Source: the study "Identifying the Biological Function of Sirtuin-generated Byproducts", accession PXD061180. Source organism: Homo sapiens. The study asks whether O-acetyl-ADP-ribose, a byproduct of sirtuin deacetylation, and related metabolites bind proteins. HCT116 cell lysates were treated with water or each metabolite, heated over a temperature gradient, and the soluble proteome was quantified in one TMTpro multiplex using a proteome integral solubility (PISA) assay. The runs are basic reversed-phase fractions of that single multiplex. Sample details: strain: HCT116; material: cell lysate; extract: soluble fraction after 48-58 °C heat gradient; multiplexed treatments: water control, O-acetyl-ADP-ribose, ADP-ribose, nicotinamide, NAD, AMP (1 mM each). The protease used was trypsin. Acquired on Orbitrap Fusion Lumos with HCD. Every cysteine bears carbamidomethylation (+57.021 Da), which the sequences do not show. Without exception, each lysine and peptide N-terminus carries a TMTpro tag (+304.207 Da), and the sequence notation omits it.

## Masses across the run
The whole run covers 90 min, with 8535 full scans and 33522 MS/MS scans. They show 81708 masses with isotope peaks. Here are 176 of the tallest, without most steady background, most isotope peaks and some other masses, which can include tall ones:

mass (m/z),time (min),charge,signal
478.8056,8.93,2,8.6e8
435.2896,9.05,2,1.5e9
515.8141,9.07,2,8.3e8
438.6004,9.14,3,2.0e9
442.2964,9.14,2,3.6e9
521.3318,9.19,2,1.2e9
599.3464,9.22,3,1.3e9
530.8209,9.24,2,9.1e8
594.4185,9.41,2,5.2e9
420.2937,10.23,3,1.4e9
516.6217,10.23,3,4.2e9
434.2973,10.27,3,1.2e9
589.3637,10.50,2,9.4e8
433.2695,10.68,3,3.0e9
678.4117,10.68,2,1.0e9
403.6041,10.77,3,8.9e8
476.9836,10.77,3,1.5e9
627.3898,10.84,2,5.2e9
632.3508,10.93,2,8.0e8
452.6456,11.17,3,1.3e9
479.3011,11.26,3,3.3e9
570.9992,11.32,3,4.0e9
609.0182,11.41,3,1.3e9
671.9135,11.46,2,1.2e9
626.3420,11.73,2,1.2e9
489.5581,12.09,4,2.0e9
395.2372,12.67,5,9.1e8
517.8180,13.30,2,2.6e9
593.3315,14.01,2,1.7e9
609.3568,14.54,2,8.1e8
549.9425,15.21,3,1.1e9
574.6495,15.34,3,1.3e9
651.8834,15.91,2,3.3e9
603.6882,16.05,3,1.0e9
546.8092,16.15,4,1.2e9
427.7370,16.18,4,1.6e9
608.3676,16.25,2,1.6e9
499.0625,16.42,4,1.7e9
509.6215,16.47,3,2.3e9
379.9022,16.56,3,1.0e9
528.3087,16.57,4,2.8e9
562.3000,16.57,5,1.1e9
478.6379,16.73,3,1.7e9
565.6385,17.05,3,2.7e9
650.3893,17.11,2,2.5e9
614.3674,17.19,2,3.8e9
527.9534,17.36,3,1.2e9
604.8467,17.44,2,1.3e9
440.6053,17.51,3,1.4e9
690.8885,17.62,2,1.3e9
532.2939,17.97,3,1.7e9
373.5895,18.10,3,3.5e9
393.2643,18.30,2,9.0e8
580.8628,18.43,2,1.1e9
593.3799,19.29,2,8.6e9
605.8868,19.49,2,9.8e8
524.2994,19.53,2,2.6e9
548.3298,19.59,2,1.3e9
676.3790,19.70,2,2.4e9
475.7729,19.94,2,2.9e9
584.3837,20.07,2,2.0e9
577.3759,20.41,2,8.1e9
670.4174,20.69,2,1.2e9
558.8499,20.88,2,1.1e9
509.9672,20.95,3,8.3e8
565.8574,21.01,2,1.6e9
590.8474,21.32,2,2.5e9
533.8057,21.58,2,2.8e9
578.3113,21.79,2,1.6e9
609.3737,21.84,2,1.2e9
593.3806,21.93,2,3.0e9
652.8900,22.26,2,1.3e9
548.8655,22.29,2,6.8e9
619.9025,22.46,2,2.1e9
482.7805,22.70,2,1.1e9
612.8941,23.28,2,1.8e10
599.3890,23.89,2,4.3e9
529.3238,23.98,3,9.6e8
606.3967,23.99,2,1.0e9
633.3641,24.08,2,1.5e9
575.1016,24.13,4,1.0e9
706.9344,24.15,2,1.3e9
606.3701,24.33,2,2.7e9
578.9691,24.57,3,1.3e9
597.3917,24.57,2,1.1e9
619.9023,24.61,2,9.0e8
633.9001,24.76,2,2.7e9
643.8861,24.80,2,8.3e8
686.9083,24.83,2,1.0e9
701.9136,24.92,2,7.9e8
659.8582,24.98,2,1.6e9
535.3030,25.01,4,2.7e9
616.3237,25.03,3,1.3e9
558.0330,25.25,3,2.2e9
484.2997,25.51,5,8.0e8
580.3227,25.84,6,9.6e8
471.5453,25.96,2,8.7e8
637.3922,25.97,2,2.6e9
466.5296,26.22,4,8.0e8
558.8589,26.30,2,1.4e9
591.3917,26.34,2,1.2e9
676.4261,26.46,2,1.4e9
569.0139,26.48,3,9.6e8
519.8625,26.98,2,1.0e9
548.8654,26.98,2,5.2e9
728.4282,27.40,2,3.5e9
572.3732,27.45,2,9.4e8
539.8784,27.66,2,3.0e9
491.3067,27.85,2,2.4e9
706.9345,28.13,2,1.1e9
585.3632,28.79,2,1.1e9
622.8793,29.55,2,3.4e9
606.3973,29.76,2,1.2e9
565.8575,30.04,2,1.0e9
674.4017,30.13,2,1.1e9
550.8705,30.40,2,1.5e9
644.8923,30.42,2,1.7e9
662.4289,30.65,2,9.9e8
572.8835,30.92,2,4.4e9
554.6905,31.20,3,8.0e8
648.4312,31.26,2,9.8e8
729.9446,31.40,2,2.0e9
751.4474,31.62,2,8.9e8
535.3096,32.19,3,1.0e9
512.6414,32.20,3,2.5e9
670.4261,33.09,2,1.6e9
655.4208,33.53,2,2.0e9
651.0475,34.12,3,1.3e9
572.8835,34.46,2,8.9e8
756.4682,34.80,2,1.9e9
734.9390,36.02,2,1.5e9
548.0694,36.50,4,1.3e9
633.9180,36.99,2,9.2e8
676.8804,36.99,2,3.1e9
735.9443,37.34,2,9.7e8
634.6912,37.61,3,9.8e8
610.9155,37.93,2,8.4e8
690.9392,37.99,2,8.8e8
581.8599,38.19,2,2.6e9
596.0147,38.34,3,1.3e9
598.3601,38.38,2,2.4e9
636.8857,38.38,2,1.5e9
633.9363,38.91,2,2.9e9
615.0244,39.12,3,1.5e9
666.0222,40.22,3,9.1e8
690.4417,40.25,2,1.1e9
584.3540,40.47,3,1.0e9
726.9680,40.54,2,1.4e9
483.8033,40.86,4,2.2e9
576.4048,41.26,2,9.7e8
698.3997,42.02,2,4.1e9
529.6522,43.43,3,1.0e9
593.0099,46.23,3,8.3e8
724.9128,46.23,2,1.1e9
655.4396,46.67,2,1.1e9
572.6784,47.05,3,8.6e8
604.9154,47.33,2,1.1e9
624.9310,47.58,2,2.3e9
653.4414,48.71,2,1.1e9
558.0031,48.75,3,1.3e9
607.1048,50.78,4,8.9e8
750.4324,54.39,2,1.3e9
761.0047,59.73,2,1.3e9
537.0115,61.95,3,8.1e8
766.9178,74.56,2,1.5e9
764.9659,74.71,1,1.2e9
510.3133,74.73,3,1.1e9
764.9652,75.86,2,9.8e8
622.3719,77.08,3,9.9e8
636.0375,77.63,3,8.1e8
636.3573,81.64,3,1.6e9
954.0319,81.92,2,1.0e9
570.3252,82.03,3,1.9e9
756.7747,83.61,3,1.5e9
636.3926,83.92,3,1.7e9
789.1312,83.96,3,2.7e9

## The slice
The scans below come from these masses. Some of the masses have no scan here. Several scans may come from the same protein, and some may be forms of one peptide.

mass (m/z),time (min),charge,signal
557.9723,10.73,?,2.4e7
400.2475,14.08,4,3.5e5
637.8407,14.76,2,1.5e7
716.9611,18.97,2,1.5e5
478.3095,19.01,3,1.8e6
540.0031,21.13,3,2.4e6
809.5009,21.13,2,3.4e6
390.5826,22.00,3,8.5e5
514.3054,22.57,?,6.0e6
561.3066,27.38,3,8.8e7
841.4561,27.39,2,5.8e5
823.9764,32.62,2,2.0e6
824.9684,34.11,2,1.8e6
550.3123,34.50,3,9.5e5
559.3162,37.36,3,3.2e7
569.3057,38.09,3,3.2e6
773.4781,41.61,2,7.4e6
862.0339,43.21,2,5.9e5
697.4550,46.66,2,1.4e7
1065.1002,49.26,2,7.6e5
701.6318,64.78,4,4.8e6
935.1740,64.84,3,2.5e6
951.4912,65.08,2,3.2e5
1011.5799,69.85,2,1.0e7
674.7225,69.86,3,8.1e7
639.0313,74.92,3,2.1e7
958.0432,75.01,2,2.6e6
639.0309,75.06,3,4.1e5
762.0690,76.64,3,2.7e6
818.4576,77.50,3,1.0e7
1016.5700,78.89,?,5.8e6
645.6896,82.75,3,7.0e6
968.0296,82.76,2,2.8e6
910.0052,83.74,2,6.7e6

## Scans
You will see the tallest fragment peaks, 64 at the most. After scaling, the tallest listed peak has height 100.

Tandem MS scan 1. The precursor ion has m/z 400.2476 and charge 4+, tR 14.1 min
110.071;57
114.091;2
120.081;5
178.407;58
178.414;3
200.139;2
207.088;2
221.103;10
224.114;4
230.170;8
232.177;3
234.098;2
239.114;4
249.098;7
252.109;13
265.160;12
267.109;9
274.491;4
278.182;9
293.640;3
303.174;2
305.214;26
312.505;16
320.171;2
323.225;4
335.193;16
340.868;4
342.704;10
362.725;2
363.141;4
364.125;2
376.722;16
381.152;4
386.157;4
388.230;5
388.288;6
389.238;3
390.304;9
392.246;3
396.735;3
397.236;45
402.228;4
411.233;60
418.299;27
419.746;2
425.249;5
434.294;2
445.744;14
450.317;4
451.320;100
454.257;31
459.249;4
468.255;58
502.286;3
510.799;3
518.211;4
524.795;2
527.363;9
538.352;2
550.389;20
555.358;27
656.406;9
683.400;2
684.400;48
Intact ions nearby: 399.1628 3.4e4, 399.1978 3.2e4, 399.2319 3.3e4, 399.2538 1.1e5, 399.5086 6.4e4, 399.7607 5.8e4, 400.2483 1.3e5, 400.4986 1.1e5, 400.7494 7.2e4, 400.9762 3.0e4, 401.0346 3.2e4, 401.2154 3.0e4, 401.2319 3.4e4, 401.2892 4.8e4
Assigned peaks:
451.320,y1 +K
550.389,y2 +V
418.299,b1 +L
555.358,b2 +H
278.182,b2²⁺
684.400,b3 +E
342.704,b3²⁺
411.233,b4²⁺ +H
274.491,b4³⁺
468.255,b5²⁺ +N
312.505,b5³⁺
524.795,b6²⁺ +L
434.294,y1-NH3
402.228,b4-H2O²⁺
459.249,b5-H2O²⁺
390.304,a1
527.363,a2
656.406,a3
224.114,internal HN-CO
239.114,internal HE-CO
249.098,internal HE-H2O
252.109,internal HN
267.109,internal HE
363.141,internal EHN-H2O
381.152,internal EHN
518.211,internal HEHN
110.071,immonium H
305.214,tag ion
First choice: LHEHNLVK
Confidence: very high
Runners-up: n/a
Protein: Conserved oligomeric Golgi complex subunit 7 (COG7, P83436)

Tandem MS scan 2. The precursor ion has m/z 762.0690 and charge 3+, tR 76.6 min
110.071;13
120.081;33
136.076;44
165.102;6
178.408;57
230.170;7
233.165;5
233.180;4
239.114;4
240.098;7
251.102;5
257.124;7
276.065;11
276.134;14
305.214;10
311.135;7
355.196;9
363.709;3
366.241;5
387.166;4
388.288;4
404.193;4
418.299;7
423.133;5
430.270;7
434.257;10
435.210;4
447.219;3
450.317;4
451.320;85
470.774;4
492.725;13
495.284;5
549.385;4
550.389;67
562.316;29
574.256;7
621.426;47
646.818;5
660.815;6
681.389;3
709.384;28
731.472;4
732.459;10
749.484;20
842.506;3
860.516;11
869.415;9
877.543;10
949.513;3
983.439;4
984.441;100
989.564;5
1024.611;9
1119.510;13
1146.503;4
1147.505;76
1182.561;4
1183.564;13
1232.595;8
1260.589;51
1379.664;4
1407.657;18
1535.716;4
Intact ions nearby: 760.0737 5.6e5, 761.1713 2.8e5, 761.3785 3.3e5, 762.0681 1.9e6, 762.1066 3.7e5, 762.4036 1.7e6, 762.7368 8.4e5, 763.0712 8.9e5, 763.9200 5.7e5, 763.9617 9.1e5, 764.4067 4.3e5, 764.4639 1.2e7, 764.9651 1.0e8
Assigned peaks:
451.320,y1 +K
550.389,y2 +V
621.426,y3 +A
749.484,y4 +Q
877.543,y5 +Q
1024.611,y6 +F
434.257,b1 +E
562.316,b2 +Q
709.384,b3 +F
869.415,b4 +C
984.441,b5 +D
1147.505,b6 +Y
1260.589,b7 +L
1407.657,b8 +F
1535.716,b9 +Q
731.472,y4-H2O
732.459,y4-NH3
860.516,y5-NH3
681.389,a3
1119.510,a6
1232.595,a7
1379.664,a8
257.124,internal QQ
276.065,internal CD
276.134,internal QF
404.193,internal FQQ
423.133,internal FCD
120.081,immonium F
136.076,immonium Y
305.214,tag ion
First choice: EQFCDYLFQQAVK
Confidence: very high
Runners-up: n/a
Protein: Protein pelota homolog (PELO, Q9BRX2)

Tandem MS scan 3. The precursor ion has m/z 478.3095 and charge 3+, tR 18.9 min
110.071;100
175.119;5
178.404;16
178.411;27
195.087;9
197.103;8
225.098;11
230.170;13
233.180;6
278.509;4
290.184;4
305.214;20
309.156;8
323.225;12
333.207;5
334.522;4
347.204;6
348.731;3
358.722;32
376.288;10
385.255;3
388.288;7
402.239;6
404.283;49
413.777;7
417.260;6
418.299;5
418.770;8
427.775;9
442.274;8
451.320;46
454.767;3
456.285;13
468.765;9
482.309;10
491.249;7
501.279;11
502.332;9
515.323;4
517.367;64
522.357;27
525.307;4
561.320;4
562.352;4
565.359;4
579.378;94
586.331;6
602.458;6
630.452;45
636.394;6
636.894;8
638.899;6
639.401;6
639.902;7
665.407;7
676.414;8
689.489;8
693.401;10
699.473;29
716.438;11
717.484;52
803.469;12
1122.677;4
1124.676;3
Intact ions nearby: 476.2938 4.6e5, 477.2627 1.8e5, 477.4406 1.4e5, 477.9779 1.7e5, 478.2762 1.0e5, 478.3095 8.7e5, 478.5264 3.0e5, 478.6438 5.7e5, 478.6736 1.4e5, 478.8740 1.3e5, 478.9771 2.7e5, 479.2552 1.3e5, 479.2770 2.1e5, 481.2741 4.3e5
Assigned peaks:
451.320,y1 +K
522.357,y2 +A
579.378,y3 +G
716.438,y4 +H
358.722,y4²⁺
803.469,y5 +S
402.239,y5²⁺
515.323,y7²⁺ +LL
404.283,b1 +V
517.367,b2 +L
630.452,b3 +L
717.484,b4 +S
427.775,b5²⁺ +H
456.285,b6²⁺ +G
562.352,y3-NH3
699.473,b4-H2O
418.770,b5-H2O²⁺
376.288,a1
602.458,a3
689.489,a4
195.087,internal HG
197.103,internal SH-CO
225.098,internal SH
110.071,immonium H
305.214,tag ion
First choice: VLLSHGAK
Confidence: very high
Runners-up: n/a
Protein: 2-5A-dependent ribonuclease (RNASEL, Q05823)

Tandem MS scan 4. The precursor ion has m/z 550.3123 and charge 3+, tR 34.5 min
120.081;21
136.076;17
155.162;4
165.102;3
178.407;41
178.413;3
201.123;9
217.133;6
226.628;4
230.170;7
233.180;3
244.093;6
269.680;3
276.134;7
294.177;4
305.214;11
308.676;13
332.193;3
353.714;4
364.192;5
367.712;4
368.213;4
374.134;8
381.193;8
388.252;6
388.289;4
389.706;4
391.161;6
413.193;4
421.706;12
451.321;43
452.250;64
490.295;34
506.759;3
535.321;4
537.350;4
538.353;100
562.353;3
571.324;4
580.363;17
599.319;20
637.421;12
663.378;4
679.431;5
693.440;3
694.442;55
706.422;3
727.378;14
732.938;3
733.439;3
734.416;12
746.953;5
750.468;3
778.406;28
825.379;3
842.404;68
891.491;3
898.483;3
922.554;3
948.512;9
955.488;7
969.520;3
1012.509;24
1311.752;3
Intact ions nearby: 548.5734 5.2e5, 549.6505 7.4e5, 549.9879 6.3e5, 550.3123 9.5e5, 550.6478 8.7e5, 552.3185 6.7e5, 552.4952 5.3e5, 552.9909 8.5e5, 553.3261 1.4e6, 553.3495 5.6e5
Assigned peaks:
451.321,y1 +K
538.353,y2 +S
269.680,y2²⁺
637.421,y3 +V
694.442,y4 +G
922.554,y6 +DI
452.250,b1 +M(ox)
599.319,b2 +F
727.378,b3 +Q
842.404,b4 +D
955.488,b5 +I
1012.509,b6 +G
535.321,b2-CH4SO
663.378,b3-CH4SO
778.406,b4-CH4SO
825.379,b4-NH3
891.491,b5-CH4SO
948.512,b6-CH4SO
571.324,a2
244.093,internal QD
276.134,internal FQ
391.161,internal FQD
120.081,immonium F
305.214,tag ion
First choice: M(ox)FQDIGVSK
Confidence: very high
Runners-up: n/a
Protein: Cullin-1 (CUL1, Q13616)

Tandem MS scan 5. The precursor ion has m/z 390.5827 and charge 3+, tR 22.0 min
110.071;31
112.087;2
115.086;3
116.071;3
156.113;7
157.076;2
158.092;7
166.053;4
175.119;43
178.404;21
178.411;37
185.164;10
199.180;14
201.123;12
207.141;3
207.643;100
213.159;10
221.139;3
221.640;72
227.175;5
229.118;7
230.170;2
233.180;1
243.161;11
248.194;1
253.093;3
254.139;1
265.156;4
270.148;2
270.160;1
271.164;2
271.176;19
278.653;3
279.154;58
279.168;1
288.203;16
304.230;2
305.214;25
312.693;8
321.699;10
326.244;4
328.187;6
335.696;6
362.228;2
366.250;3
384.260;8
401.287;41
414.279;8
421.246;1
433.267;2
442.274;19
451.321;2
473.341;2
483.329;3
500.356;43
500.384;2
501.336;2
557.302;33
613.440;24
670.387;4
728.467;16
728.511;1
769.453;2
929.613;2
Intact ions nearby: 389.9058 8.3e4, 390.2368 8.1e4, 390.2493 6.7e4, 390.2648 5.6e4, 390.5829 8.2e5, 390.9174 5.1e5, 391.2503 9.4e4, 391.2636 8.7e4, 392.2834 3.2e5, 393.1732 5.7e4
Assigned peaks:
175.119,y1 +R
288.203,y2 +I
401.287,y3 +L
500.356,y4 +V
613.440,y5 +L
728.467,y6 +D
442.274,b1 +H
221.640,b1²⁺
557.302,b2 +D
279.154,b2²⁺
670.387,b3 +L
335.696,b3²⁺
769.453,b4 +V
158.092,y1-NH3
271.176,y2-NH3
384.260,y3-NH3
483.329,y4-NH3
270.148,b2-H2O²⁺
414.279,a1
185.164,internal LV-CO
199.180,internal LI-CO
201.123,internal DL-CO
213.159,internal LV
227.175,internal LI
229.118,internal DL
326.244,internal LVL
328.187,internal DLV
110.071,immonium H
112.087,immonium R-NH3
305.214,tag ion
First choice: HDLVLIR
Confidence: very high
Runners-up: n/a
Protein: Hepatocyte growth factor activator serine protease (HGFAC, Q04756)

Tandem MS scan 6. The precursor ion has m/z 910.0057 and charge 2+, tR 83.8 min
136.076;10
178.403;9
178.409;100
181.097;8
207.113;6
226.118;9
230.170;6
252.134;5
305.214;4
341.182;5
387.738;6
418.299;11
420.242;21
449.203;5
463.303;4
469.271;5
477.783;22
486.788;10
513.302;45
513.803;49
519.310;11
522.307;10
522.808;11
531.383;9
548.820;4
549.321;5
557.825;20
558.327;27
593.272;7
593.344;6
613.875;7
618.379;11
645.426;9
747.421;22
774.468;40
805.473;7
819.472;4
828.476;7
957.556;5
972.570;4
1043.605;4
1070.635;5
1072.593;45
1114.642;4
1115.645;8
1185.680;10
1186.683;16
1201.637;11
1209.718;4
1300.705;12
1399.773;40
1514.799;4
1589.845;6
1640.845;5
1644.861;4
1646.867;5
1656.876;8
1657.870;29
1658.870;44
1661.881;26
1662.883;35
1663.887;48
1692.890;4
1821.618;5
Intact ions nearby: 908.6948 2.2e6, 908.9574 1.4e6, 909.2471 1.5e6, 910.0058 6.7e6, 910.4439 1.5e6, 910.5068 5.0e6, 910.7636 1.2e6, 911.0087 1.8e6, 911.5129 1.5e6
Assigned peaks:
593.272,y4
1072.593,y8
1201.637,y9 +E
1300.705,y10 +V
1399.773,y11 +V
420.242,b1 +D
519.310,b2 +V
618.379,b3 +V
747.421,b4 +E
957.556,b6 +PL
1070.635,b7 +L
613.875,b8²⁺ +R
819.472,b11²⁺ +PQW
1209.718,b8-NH3
136.076,immonium Y
305.214,tag ion
First choice: DVVEPLLRPQWY
Confidence: very high
Runners-up: n/a
Protein: Valine--tRNA ligase (VARS1, P26640)

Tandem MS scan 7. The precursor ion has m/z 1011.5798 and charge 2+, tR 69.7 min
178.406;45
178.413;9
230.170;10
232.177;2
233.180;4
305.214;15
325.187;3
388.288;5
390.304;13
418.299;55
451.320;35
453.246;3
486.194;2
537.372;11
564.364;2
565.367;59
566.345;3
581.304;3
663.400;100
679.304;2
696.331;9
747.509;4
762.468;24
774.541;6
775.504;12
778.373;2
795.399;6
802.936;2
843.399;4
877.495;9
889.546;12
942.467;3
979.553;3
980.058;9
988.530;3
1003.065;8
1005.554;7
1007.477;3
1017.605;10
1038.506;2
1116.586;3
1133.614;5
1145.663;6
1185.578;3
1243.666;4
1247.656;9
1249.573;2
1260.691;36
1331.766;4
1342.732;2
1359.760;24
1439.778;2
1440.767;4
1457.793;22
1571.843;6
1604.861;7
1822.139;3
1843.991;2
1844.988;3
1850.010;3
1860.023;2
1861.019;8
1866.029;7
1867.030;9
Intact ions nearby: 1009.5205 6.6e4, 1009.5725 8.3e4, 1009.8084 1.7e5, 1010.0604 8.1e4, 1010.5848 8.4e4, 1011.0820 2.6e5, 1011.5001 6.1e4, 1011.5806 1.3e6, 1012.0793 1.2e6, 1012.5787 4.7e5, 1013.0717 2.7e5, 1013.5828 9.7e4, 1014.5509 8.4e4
Assigned peaks:
451.320,y1 +K
566.345,y2 +D
663.400,y3 +P
762.468,y4 +V
877.495,y5 +D
1005.554,y6 +Q
1133.614,y7 +Q
1247.656,y8 +N
1457.793,y10 +PL
1604.861,y11 +F
802.936,y11²⁺
418.299,b1 +L
565.367,b2 +F
775.504,b4 +PL
889.546,b5 +N
1017.605,b6 +Q
1145.663,b7 +Q
1260.691,b8 +D
1359.760,b9 +V
1571.843,b11 +PD
988.530,y6-NH3
1116.586,y7-NH3
1440.767,y10-NH3
1243.666,b8-NH3
1342.732,b9-NH3
1439.778,b10-NH3
390.304,a1
537.372,a2
747.509,a4
1331.766,a9
1003.065,parent-NH3²⁺
325.187,internal PLN
453.246,internal PLNQ
486.194,internal NQQD
581.304,internal PLNQQ
696.331,internal PLNQQD
305.214,tag ion
First choice: LFPLNQQDVPDK
Confidence: very high
Runners-up: n/a
Protein: Translation initiation factor eIF2B subunit alpha (EIF2B1, Q14232)

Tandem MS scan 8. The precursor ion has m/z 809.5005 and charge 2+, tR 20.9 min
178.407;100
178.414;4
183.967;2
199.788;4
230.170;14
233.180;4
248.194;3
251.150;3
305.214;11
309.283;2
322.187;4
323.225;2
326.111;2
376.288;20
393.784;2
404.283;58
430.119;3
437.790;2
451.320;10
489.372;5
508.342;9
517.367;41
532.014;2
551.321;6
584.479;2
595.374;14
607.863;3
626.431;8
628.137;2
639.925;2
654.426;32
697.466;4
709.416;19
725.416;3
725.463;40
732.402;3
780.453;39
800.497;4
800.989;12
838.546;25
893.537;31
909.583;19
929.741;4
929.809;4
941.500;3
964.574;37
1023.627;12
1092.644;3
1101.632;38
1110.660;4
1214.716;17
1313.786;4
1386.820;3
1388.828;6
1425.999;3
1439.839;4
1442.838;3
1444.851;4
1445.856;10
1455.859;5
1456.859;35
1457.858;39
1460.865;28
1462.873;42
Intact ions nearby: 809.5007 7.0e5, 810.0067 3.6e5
Assigned peaks:
451.320,y1 +K
508.342,y2 +G
595.374,y3 +S
709.416,y4 +N
780.453,y5 +A
893.537,y6 +I
964.574,y7 +A
1101.632,y8 +H
551.321,y8²⁺
1214.716,y9 +I
607.863,y9²⁺
404.283,b1 +V
517.367,b2 +I
654.426,b3 +H
725.463,b4 +A
838.546,b5 +I
909.583,b6 +A
1023.627,b7 +N
1110.660,b8 +S
1092.644,b8-H2O
376.288,a1
489.372,a2
626.431,a3
697.466,a4
800.497,parent-H2O²⁺
800.989,parent-NH3²⁺
251.150,internal IH
322.187,internal IHA
305.214,tag ion
First choice: VIHAIANSGK
Confidence: very high
Runners-up: n/a
Protein: Poly(A)-specific ribonuclease PARN (PARN, O95453)

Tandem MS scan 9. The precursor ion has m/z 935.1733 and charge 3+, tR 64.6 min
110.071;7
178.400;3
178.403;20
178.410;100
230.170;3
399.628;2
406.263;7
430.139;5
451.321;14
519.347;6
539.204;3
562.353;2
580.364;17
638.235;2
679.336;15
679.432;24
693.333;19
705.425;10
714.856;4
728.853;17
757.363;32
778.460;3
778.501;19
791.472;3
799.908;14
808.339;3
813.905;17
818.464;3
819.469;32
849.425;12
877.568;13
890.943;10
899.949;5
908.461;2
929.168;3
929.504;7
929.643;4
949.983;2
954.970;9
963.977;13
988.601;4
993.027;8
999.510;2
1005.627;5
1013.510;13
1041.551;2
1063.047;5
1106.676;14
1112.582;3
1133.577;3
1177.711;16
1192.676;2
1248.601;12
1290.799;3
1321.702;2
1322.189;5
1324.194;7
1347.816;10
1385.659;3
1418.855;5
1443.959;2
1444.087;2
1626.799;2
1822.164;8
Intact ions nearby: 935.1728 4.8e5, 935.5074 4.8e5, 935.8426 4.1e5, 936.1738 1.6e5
Assigned peaks:
451.321,y1 +K
580.364,y2 +E
679.432,y3 +V
778.501,y4 +V
877.568,y5 +V
1005.627,y6 +Q
1106.676,y7 +T
1177.711,y8 +A
1290.799,y9 +I
1347.816,y10 +G
1418.855,y11 +A
778.460,y12²⁺ +H
993.027,y16²⁺
406.263,b1 +T
519.347,b2 +L
705.425,b3 +W
819.469,b4 +N
1133.577,b7 +PGC
1248.601,b8 +D
1385.659,b9 +H
693.333,b9²⁺
728.853,b10²⁺ +A
757.363,b11²⁺ +G
1626.799,b12 +I
813.905,b12²⁺
849.425,b13²⁺ +A
899.949,b14²⁺ +T
963.977,b15²⁺ +Q
1013.510,b16²⁺ +V
1063.047,b17²⁺ +V
1112.582,b18²⁺ +V
562.353,y2-H2O
988.601,y6-NH3
890.943,b14-H2O²⁺
954.970,b15-H2O²⁺
791.472,a4
929.168,parent-H2O³⁺
929.504,parent-NH3³⁺
430.139,internal PGCD
638.235,internal PGCDHA
110.071,immonium H
First choice: TLWNPGCDHAGIATQVVVEK
Confidence: very high
Runners-up: n/a
Protein: Valine--tRNA ligase (VARS1, P26640)

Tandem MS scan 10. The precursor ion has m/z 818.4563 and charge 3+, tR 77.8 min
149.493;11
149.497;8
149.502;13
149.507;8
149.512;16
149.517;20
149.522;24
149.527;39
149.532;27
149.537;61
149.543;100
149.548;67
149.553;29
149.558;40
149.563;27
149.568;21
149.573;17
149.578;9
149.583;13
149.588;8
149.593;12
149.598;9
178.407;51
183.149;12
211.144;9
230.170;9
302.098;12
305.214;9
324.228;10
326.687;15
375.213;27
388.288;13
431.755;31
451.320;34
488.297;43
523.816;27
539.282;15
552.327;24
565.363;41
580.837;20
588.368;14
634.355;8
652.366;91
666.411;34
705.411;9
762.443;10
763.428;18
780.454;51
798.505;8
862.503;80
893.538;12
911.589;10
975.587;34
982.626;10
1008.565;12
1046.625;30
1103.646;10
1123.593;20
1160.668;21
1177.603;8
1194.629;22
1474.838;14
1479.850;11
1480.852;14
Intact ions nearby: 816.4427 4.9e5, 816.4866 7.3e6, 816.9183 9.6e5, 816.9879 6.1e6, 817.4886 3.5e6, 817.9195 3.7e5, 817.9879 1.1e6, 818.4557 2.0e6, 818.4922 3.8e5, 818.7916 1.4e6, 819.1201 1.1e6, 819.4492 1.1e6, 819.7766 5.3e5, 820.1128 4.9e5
Assigned peaks:
451.320,y1 +K
565.363,y2 +N
666.411,y3 +T
780.454,y4 +N
893.538,y5 +I
1008.565,y6 +D
1123.593,y7 +D
1194.629,y8 +A
539.282,b2 +M(ox)S
652.366,b3 +L
862.503,b5 +PL
975.587,b6 +L
1046.625,b7 +A
1103.646,b8 +G
1160.668,b9 +G
762.443,y4-H2O
763.428,y4-NH3
1177.603,y8-NH3
588.368,b3-CH4SO
634.355,b3-H2O
798.505,b5-CH4SO
911.589,b6-CH4SO
982.626,b7-CH4SO
302.098,internal ADD
324.228,internal LPL
305.214,tag ion
First choice: M(ox)SLPLLAGGVADDINTNK
Confidence: very high
Runners-up: n/a
Protein: Disks large-associated protein 5 (DLGAP5, Q15398)

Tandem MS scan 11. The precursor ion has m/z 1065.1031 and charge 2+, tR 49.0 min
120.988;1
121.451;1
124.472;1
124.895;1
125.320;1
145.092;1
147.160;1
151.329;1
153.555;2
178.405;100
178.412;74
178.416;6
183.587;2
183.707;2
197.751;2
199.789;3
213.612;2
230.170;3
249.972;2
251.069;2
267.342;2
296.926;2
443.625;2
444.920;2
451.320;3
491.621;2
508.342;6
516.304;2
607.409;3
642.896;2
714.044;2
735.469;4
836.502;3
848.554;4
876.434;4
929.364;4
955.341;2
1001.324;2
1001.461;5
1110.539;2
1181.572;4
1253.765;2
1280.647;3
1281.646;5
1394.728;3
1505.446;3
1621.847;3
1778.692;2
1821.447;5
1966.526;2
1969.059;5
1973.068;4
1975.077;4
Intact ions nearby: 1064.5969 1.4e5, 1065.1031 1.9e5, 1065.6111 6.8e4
Assigned peaks:
451.320,y1 +K
508.342,y2 +G
607.409,y3 +V
735.469,y4 +Q
848.554,y5 +I
876.434,b7
1110.539,b9 +AY
1181.572,b10 +A
1280.647,b11 +V
1281.646,b11 iso1
First choice: GPGGTSDAYAVIQVGK picked at isotope +1
Confidence: high
Runners-up: n/a
Protein: Rab11 family-interacting protein 1 (RAB11FIP1, Q6WKZ4)

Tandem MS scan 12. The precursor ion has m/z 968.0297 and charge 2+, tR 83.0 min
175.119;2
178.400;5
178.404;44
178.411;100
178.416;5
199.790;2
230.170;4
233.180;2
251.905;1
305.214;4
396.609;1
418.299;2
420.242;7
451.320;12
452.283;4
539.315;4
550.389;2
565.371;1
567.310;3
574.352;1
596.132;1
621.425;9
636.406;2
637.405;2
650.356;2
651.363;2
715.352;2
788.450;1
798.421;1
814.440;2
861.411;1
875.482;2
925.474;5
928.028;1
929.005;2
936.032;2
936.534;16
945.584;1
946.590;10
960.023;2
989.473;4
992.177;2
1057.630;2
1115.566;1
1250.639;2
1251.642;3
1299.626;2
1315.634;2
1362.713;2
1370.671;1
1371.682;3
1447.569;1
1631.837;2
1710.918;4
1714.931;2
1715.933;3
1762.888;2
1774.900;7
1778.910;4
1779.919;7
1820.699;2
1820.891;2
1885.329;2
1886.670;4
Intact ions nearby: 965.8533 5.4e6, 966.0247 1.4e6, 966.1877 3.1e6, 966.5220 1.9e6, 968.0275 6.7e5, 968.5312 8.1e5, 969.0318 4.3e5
Assigned peaks:
451.320,y1 +K
621.425,y3 +GL
946.590,y6 +PLD
420.242,b1 +D
567.310,b2 +F
861.411,b4 +M(ox)F
989.473,b5 +Q
1057.630,y7-NH3
925.474,b5-CH4SO
1250.639,b8-CH4SO
539.315,a2
936.032,parent-CH4SO²⁺
305.214,tag ion
First choice: DFM(ox)FQPLDGLK
Confidence: very high
Runners-up: n/a
Protein: Disks large-associated protein 5 (DLGAP5, Q15398)

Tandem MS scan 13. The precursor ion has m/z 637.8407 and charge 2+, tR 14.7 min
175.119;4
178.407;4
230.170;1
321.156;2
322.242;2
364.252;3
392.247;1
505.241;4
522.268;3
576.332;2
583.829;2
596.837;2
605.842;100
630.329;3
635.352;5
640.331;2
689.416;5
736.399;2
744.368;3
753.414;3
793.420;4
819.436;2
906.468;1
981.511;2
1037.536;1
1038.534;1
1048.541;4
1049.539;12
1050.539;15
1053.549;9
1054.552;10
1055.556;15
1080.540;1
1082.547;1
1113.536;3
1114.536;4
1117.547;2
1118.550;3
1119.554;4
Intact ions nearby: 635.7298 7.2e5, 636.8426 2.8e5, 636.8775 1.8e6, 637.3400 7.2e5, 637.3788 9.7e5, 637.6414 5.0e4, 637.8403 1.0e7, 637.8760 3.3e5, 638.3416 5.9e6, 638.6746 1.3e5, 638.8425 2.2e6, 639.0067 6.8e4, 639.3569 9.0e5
Assigned peaks:
175.119,y1 +R
522.268,y4 +PSY
635.352,y5 +L
736.399,y6 +T
392.247,b1 +S
640.331,b3 +M(ox)T
753.414,b4 +L
321.156,y2-NH3
505.241,y4-NH3
819.436,y7-CH4SO
576.332,b3-CH4SO
689.416,b4-CH4SO
1082.547,b7-H2O
364.252,a1
605.842,parent-CH4SO²⁺
First choice: SM(ox)TLPSYR
Confidence: high
Runners-up: n/a
Protein: Rab11 family-interacting protein 1 (RAB11FIP1, Q6WKZ4)

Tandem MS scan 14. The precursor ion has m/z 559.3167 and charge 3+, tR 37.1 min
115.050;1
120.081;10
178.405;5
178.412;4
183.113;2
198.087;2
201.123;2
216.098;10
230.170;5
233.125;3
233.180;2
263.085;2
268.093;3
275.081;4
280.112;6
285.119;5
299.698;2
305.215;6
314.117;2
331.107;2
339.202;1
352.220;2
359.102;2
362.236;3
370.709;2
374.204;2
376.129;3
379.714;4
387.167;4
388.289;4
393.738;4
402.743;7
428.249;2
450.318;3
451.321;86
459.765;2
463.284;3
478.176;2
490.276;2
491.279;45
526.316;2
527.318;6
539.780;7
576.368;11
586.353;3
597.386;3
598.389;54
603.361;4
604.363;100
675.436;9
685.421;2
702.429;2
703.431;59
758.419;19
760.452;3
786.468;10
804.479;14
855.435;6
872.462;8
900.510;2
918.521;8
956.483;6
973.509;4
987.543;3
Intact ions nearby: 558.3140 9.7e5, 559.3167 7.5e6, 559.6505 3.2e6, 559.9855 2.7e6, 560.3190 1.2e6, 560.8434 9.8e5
Assigned peaks:
451.321,y1 +K
598.389,y2 +F
299.698,y2²⁺
758.419,y3 +C
379.714,y3²⁺
872.462,y4 +N
973.509,y5 +T
362.236,b1 +G
491.279,b2 +E
604.363,b3 +L
703.431,b4 +V
804.479,b5 +T
918.521,b6 +N
855.435,y4-NH3
956.483,y5-NH3
586.353,b3-H2O
685.421,b4-H2O
786.468,b5-H2O
900.510,b6-H2O
463.284,a2
576.368,a3
675.436,a4
183.113,internal VT-H2O
198.087,internal TN-H2O
201.123,internal VT
216.098,internal TN
275.081,internal NC
376.129,internal TNC
428.249,internal LVTN
120.081,immonium F
305.215,tag ion
First choice: GELVTNCFK
Confidence: very high
Runners-up: n/a
Protein: Cullin-1 (CUL1, Q13616)

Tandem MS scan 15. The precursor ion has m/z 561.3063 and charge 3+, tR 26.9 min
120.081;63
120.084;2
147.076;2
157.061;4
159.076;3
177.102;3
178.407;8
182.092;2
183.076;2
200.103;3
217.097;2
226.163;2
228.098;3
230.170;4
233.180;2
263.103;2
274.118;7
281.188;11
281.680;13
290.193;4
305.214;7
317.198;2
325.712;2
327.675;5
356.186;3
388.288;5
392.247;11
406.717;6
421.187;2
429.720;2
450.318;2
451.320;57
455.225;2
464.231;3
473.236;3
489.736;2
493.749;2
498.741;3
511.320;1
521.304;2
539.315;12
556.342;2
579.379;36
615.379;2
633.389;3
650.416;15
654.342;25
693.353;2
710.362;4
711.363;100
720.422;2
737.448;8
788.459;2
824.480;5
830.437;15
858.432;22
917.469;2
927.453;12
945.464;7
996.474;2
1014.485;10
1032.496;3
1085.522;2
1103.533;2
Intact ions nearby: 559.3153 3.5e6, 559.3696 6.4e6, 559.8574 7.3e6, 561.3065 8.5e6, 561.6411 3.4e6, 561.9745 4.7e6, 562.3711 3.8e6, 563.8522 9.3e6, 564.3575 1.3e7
Assigned peaks:
451.320,y1 +K
226.163,y1²⁺
579.379,y2 +Q
290.193,y2²⁺
650.416,y3 +A
325.712,y3²⁺
737.448,y4 +S
824.480,y5 +S
392.247,b1 +S
539.315,b2 +F
654.342,b3 +D
711.363,b4 +G
858.432,b5 +F
945.464,b6 +S
1032.496,b7 +S
1103.533,b8 +A
281.680,y2-NH3²⁺
633.389,y3-NH3
317.198,y3-NH3²⁺
720.422,y4-NH3
521.304,b2-H2O
693.353,b4-H2O
927.453,b6-H2O
1014.485,b7-H2O
1085.522,b8-H2O
511.320,a2
830.437,a5
917.469,a6
159.076,internal SA
200.103,internal AQ
263.103,internal FD
120.081,immonium F
305.214,tag ion
First choice: SFDGFSSAQK
Confidence: very high
Runners-up: n/a
Protein: Heme-binding protein 2 (HEBP2, Q9Y5Z4)

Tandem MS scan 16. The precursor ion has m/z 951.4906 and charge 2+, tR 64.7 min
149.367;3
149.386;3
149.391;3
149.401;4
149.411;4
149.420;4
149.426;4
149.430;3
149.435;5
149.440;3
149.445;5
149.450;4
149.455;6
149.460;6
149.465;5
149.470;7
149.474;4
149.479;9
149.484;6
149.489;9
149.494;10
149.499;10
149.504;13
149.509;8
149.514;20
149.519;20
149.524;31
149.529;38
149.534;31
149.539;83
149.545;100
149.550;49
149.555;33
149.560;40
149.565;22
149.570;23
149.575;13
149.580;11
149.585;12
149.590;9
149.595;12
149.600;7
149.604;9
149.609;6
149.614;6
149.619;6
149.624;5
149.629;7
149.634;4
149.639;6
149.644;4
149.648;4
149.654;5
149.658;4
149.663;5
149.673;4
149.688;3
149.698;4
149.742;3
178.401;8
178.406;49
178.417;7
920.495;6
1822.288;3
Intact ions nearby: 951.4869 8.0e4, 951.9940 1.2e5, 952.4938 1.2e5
Assigned peaks: no assignments
First choice: not identified

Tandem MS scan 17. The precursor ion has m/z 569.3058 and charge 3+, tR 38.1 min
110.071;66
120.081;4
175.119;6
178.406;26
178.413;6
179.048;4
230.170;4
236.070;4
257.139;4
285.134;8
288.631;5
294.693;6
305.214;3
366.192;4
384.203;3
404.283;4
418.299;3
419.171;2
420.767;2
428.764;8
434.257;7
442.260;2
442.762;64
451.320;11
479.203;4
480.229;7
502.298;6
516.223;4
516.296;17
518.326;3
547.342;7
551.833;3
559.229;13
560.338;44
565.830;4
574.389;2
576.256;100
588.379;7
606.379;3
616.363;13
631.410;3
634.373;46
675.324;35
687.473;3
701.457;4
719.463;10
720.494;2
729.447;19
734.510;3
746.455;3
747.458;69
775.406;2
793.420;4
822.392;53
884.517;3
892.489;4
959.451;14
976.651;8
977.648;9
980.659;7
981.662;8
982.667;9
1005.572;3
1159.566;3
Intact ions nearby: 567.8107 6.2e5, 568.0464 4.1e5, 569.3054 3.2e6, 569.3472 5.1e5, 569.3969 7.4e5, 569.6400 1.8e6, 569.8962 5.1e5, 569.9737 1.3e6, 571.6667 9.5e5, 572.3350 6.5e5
Assigned peaks:
175.119,y1 +R
479.203,y4 +GSC
576.256,y5 +P
288.631,y5²⁺
675.324,y6 +V
822.392,y7 +F
959.451,y8 +H
480.229,y8²⁺
1159.566,y10 +SI
434.257,b1 +E
547.342,b2 +L
634.373,b3 +S
747.458,b4 +I
884.517,b5 +H
442.762,b5²⁺
516.296,b6²⁺ +F
565.830,b7²⁺ +V
559.229,y5-NH3
616.363,b3-H2O
729.447,b4-H2O
606.379,a3
719.463,a4
257.139,internal HF-CO
285.134,internal HF
384.203,internal HFV
110.071,immonium H
120.081,immonium F
305.214,tag ion
First choice: ELSIHFVPGSCR
Confidence: very high
Runners-up: n/a
Protein: Methionine adenosyltransferase 2 subunit beta (MAT2B, Q9NZL9)

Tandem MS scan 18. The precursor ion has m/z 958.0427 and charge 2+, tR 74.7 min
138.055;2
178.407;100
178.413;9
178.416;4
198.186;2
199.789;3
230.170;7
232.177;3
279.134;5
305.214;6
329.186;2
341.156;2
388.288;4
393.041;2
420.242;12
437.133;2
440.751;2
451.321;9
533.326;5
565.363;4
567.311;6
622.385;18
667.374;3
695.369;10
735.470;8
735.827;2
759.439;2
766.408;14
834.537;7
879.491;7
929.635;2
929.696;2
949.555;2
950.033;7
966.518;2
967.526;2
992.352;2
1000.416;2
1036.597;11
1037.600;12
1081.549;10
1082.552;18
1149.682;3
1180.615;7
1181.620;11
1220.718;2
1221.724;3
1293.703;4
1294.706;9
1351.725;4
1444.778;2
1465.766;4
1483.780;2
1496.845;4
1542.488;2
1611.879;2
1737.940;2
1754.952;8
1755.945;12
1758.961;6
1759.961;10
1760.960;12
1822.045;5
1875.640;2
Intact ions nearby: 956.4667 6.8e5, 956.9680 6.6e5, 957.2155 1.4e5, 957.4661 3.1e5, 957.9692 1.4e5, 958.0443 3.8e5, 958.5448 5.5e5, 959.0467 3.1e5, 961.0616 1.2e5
Assigned peaks:
451.321,y1 +K
565.363,y2 +N
622.385,y3 +G
735.470,y4 +I
834.537,y5 +V
1036.597,y7 +SD
1149.682,y8 +I
1220.718,y9 +A
420.242,b1 +D
567.311,b2 +F
695.369,b3 +Q
766.408,b4 +A
879.491,b5 +I
966.518,b6 +S
1081.549,b7 +D
1180.615,b8 +V
1293.703,b9 +I
667.374,a3
305.214,tag ion
967.526,b6 iso1
1037.600,y7 iso1
1221.724,y9 iso1
First choice: DFQAISDVIGNK
Confidence: very high
Runners-up: n/a
Protein: REST corepressor 1 (RCOR1, Q9UKL0)

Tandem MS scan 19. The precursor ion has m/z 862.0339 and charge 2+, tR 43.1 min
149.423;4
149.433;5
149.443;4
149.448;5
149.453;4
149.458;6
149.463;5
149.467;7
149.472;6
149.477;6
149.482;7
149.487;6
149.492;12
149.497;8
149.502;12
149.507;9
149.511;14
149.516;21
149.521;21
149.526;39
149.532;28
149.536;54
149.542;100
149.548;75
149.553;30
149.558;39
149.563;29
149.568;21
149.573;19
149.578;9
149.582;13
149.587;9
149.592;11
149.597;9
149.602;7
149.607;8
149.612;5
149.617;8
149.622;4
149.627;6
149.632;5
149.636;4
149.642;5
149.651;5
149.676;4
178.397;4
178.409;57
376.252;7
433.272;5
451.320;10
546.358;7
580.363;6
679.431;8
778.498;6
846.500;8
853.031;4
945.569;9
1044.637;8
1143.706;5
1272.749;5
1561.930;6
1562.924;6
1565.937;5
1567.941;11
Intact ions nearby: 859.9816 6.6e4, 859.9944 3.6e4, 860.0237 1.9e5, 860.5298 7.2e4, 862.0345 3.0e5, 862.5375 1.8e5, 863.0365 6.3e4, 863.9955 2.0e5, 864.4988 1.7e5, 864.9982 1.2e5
Against scan 9, the neutral mass is about 1080.44 Da lighter. The peaks in common include scan 9's y1, y2, y3 and y4. Moved by the same mass: scan 9's b12 to 546.358 (b3 here).
Assigned peaks:
451.320,y1 +K
580.363,y2 +E
679.431,y3 +V
778.498,y4 +V
376.252,b1 +A
433.272,b2 +G
546.358,b3 +I
846.500,b6 +ATQ
945.569,b7 +V
1044.637,b8 +V
1143.706,b9 +V
1272.749,b10 +E
853.031,parent-H2O²⁺
First choice: AGIATQVVVEK
Confidence: high
Runners-up: n/a
Protein: Valine--tRNA ligase (VARS1, P26640)

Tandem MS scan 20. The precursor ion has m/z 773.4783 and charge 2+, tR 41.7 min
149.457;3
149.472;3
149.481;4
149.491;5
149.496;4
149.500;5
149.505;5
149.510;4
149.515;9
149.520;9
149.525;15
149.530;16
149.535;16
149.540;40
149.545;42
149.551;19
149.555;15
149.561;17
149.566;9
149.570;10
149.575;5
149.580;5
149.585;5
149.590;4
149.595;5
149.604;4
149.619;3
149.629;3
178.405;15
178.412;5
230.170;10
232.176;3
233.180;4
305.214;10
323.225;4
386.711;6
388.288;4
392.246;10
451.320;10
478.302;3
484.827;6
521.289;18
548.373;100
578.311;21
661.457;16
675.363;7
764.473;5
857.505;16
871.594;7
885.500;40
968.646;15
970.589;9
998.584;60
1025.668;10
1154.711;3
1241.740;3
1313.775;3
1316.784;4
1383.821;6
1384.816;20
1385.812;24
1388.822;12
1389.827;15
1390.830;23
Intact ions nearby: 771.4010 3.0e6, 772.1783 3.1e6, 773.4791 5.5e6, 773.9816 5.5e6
Assigned peaks:
451.320,y1 +K
548.373,y2 +P
661.457,y3 +L
871.594,y5 +PL
968.646,y6 +P
484.827,y6²⁺
1025.668,y7 +G
1154.711,y8 +E
392.246,b1 +S
521.289,b2 +E
578.311,b3 +G
675.363,b4 +P
885.500,b6 +PL
998.584,b7 +L
857.505,a6
970.589,a7
764.473,parent-H2O²⁺
305.214,tag ion
First choice: SEGPPLLPK
Confidence: very high
Runners-up: n/a
Protein: Rab11 family-interacting protein 1 (RAB11FIP1, Q6WKZ4)

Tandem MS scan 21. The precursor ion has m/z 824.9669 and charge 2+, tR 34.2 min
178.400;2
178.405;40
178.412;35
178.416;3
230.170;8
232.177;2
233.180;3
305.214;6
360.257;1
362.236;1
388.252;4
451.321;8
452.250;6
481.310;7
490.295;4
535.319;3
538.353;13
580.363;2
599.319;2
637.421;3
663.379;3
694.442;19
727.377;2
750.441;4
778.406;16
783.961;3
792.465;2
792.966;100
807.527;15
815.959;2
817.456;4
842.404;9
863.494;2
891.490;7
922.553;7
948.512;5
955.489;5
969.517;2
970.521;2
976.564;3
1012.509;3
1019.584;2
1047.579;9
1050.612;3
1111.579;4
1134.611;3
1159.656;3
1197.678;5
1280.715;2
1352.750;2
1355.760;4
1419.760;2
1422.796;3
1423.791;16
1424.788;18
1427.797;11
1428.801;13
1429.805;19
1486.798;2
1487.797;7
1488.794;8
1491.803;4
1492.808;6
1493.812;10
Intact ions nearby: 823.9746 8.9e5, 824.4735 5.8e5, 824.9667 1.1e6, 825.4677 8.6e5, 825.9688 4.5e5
The same neutral mass as scan 4, in a different charge state and at about the same time. Shared peaks include scan 4's b4, b5, b6, y1, y2, y3, y4 and y6.
Assigned peaks:
451.321,y1 +K
538.353,y2 +S
637.421,y3 +V
694.442,y4 +G
807.527,y5 +I
922.553,y6 +D
1050.612,y7 +Q
1197.678,y8 +F
452.250,b1 +M(ox)
599.319,b2 +F
727.377,b3 +Q
842.404,b4 +D
955.489,b5 +I
1012.509,b6 +G
1111.579,b7 +V
535.319,b2-CH4SO
663.379,b3-CH4SO
778.406,b4-CH4SO
891.490,b5-CH4SO
948.512,b6-CH4SO
1047.579,b7-CH4SO
1134.611,b8-CH4SO
792.966,parent-CH4SO²⁺
815.959,parent-H2O²⁺
305.214,tag ion
First choice: M(ox)FQDIGVSK
Confidence: very high
Runners-up: n/a
Protein: Cullin-1 (CUL1, Q13616)

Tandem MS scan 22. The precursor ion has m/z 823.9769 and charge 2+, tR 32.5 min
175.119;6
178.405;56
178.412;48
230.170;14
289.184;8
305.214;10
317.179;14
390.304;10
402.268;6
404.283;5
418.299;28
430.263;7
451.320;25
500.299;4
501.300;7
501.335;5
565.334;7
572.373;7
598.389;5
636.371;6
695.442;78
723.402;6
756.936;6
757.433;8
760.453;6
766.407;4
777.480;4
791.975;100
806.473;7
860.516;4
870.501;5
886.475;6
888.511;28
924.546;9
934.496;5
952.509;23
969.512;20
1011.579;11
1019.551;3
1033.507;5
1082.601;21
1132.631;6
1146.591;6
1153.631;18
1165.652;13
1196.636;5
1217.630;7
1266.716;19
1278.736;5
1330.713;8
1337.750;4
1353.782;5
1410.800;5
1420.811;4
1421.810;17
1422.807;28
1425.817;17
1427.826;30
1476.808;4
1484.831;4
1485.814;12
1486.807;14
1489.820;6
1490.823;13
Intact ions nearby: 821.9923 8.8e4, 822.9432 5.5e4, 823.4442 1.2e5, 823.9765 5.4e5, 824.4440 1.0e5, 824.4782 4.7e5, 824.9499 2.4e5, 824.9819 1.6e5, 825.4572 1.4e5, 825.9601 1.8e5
Assigned peaks:
451.320,y1 +K
598.389,y2 +F
695.442,y3 +P
924.546,y5 +TQ
1011.579,y6 +S
418.299,b1 +L
565.334,b2 +M(ox)
636.371,b3 +A
723.402,b4 +S
952.509,b6 +TQ
1196.636,b8 +PF
806.473,y4-NH3
1165.652,y8-CH4SO
501.335,b2-CH4SO
572.373,b3-CH4SO
760.453,b5-CH4SO
888.511,b6-CH4SO
934.496,b6-H2O
1132.631,b8-CH4SO
390.304,a1
791.975,parent-CH4SO²⁺
305.214,tag ion
First choice: LM(ox)ASTQPFK
Confidence: very high
Runners-up: n/a
Protein: Poly(A)-specific ribonuclease PARN (PARN, O95453)

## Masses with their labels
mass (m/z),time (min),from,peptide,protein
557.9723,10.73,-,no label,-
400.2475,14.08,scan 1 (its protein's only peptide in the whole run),LHEHNLVK,COG7 (rests on one peptide)
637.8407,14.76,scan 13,SM(ox)TLPSYR,RAB11FIP1
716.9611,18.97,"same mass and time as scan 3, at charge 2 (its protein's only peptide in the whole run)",VLLSHGAK,RNASEL (rests on one peptide)
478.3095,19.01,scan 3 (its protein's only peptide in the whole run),VLLSHGAK,RNASEL (rests on one peptide)
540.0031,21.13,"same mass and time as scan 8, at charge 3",VIHAIANSGK,PARN
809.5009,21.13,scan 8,VIHAIANSGK,PARN
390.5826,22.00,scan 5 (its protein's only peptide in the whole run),HDLVLIR,HGFAC (rests on one peptide)
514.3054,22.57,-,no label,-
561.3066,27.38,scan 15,SFDGFSSAQK,HEBP2
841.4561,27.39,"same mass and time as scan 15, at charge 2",SFDGFSSAQK,HEBP2
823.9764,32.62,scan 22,LM(ox)ASTQPFK,PARN
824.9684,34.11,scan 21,M(ox)FQDIGVSK,CUL1
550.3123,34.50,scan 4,M(ox)FQDIGVSK,CUL1
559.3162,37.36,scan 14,GELVTNCFK,CUL1
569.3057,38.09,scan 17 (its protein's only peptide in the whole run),ELSIHFVPGSCR,MAT2B (rests on one peptide)
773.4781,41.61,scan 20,SEGPPLLPK,RAB11FIP1
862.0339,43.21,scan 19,AGIATQVVVEK,VARS1
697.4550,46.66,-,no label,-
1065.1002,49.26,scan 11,GPGGTSDAYAVIQVGK picked at isotope +1,RAB11FIP1
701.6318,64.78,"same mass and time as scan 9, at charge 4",TLWNPGCDHAGIATQVVVEK,VARS1
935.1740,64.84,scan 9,TLWNPGCDHAGIATQVVVEK,VARS1
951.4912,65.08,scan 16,no label,-
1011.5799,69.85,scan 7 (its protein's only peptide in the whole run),LFPLNQQDVPDK,EIF2B1 (rests on one peptide)
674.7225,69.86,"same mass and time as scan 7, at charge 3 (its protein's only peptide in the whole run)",LFPLNQQDVPDK,EIF2B1 (rests on one peptide)
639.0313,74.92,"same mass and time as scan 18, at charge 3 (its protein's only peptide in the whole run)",DFQAISDVIGNK,RCOR1 (rests on one peptide)
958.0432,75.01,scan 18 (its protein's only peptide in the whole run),DFQAISDVIGNK,RCOR1 (rests on one peptide)
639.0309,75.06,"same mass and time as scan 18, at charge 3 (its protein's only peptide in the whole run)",DFQAISDVIGNK,RCOR1 (rests on one peptide)
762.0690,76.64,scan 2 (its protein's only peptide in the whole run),EQFCDYLFQQAVK,PELO (rests on one peptide)
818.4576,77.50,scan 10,M(ox)SLPLLAGGVADDINTNK,DLGAP5
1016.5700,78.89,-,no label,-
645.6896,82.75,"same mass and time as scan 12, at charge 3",DFM(ox)FQPLDGLK,DLGAP5
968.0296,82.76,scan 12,DFM(ox)FQPLDGLK,DLGAP5
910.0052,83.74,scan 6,DVVEPLLRPQWY,VARS1

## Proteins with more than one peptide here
- Scans 4, 14 and 21: 2 peptides of Cullin-1 (CUL1, Q13616). These scans cover residues 507-515 and 588-596 of its 776 residues.
- Scans 6, 9 and 19: 3 peptides of Valine--tRNA ligase (VARS1, P26640). These scans cover residues 375-394 and 668-679 of its 1264 residues.
- Scans 8 and 22: 2 peptides of Poly(A)-specific ribonuclease PARN (PARN, O95453). These scans cover residues 273-282 and 327-335 of its 639 residues.
- Scans 10 and 12: 2 peptides of Disks large-associated protein 5 (DLGAP5, Q15398). These scans cover residues 311-321 and 724-741 of its 846 residues.
- Scans 11, 13 and 20: 3 peptides of Rab11 family-interacting protein 1 (RAB11FIP1, Q6WKZ4). These scans cover residues 34-49, 392-399 and 625-633 of its 1283 residues.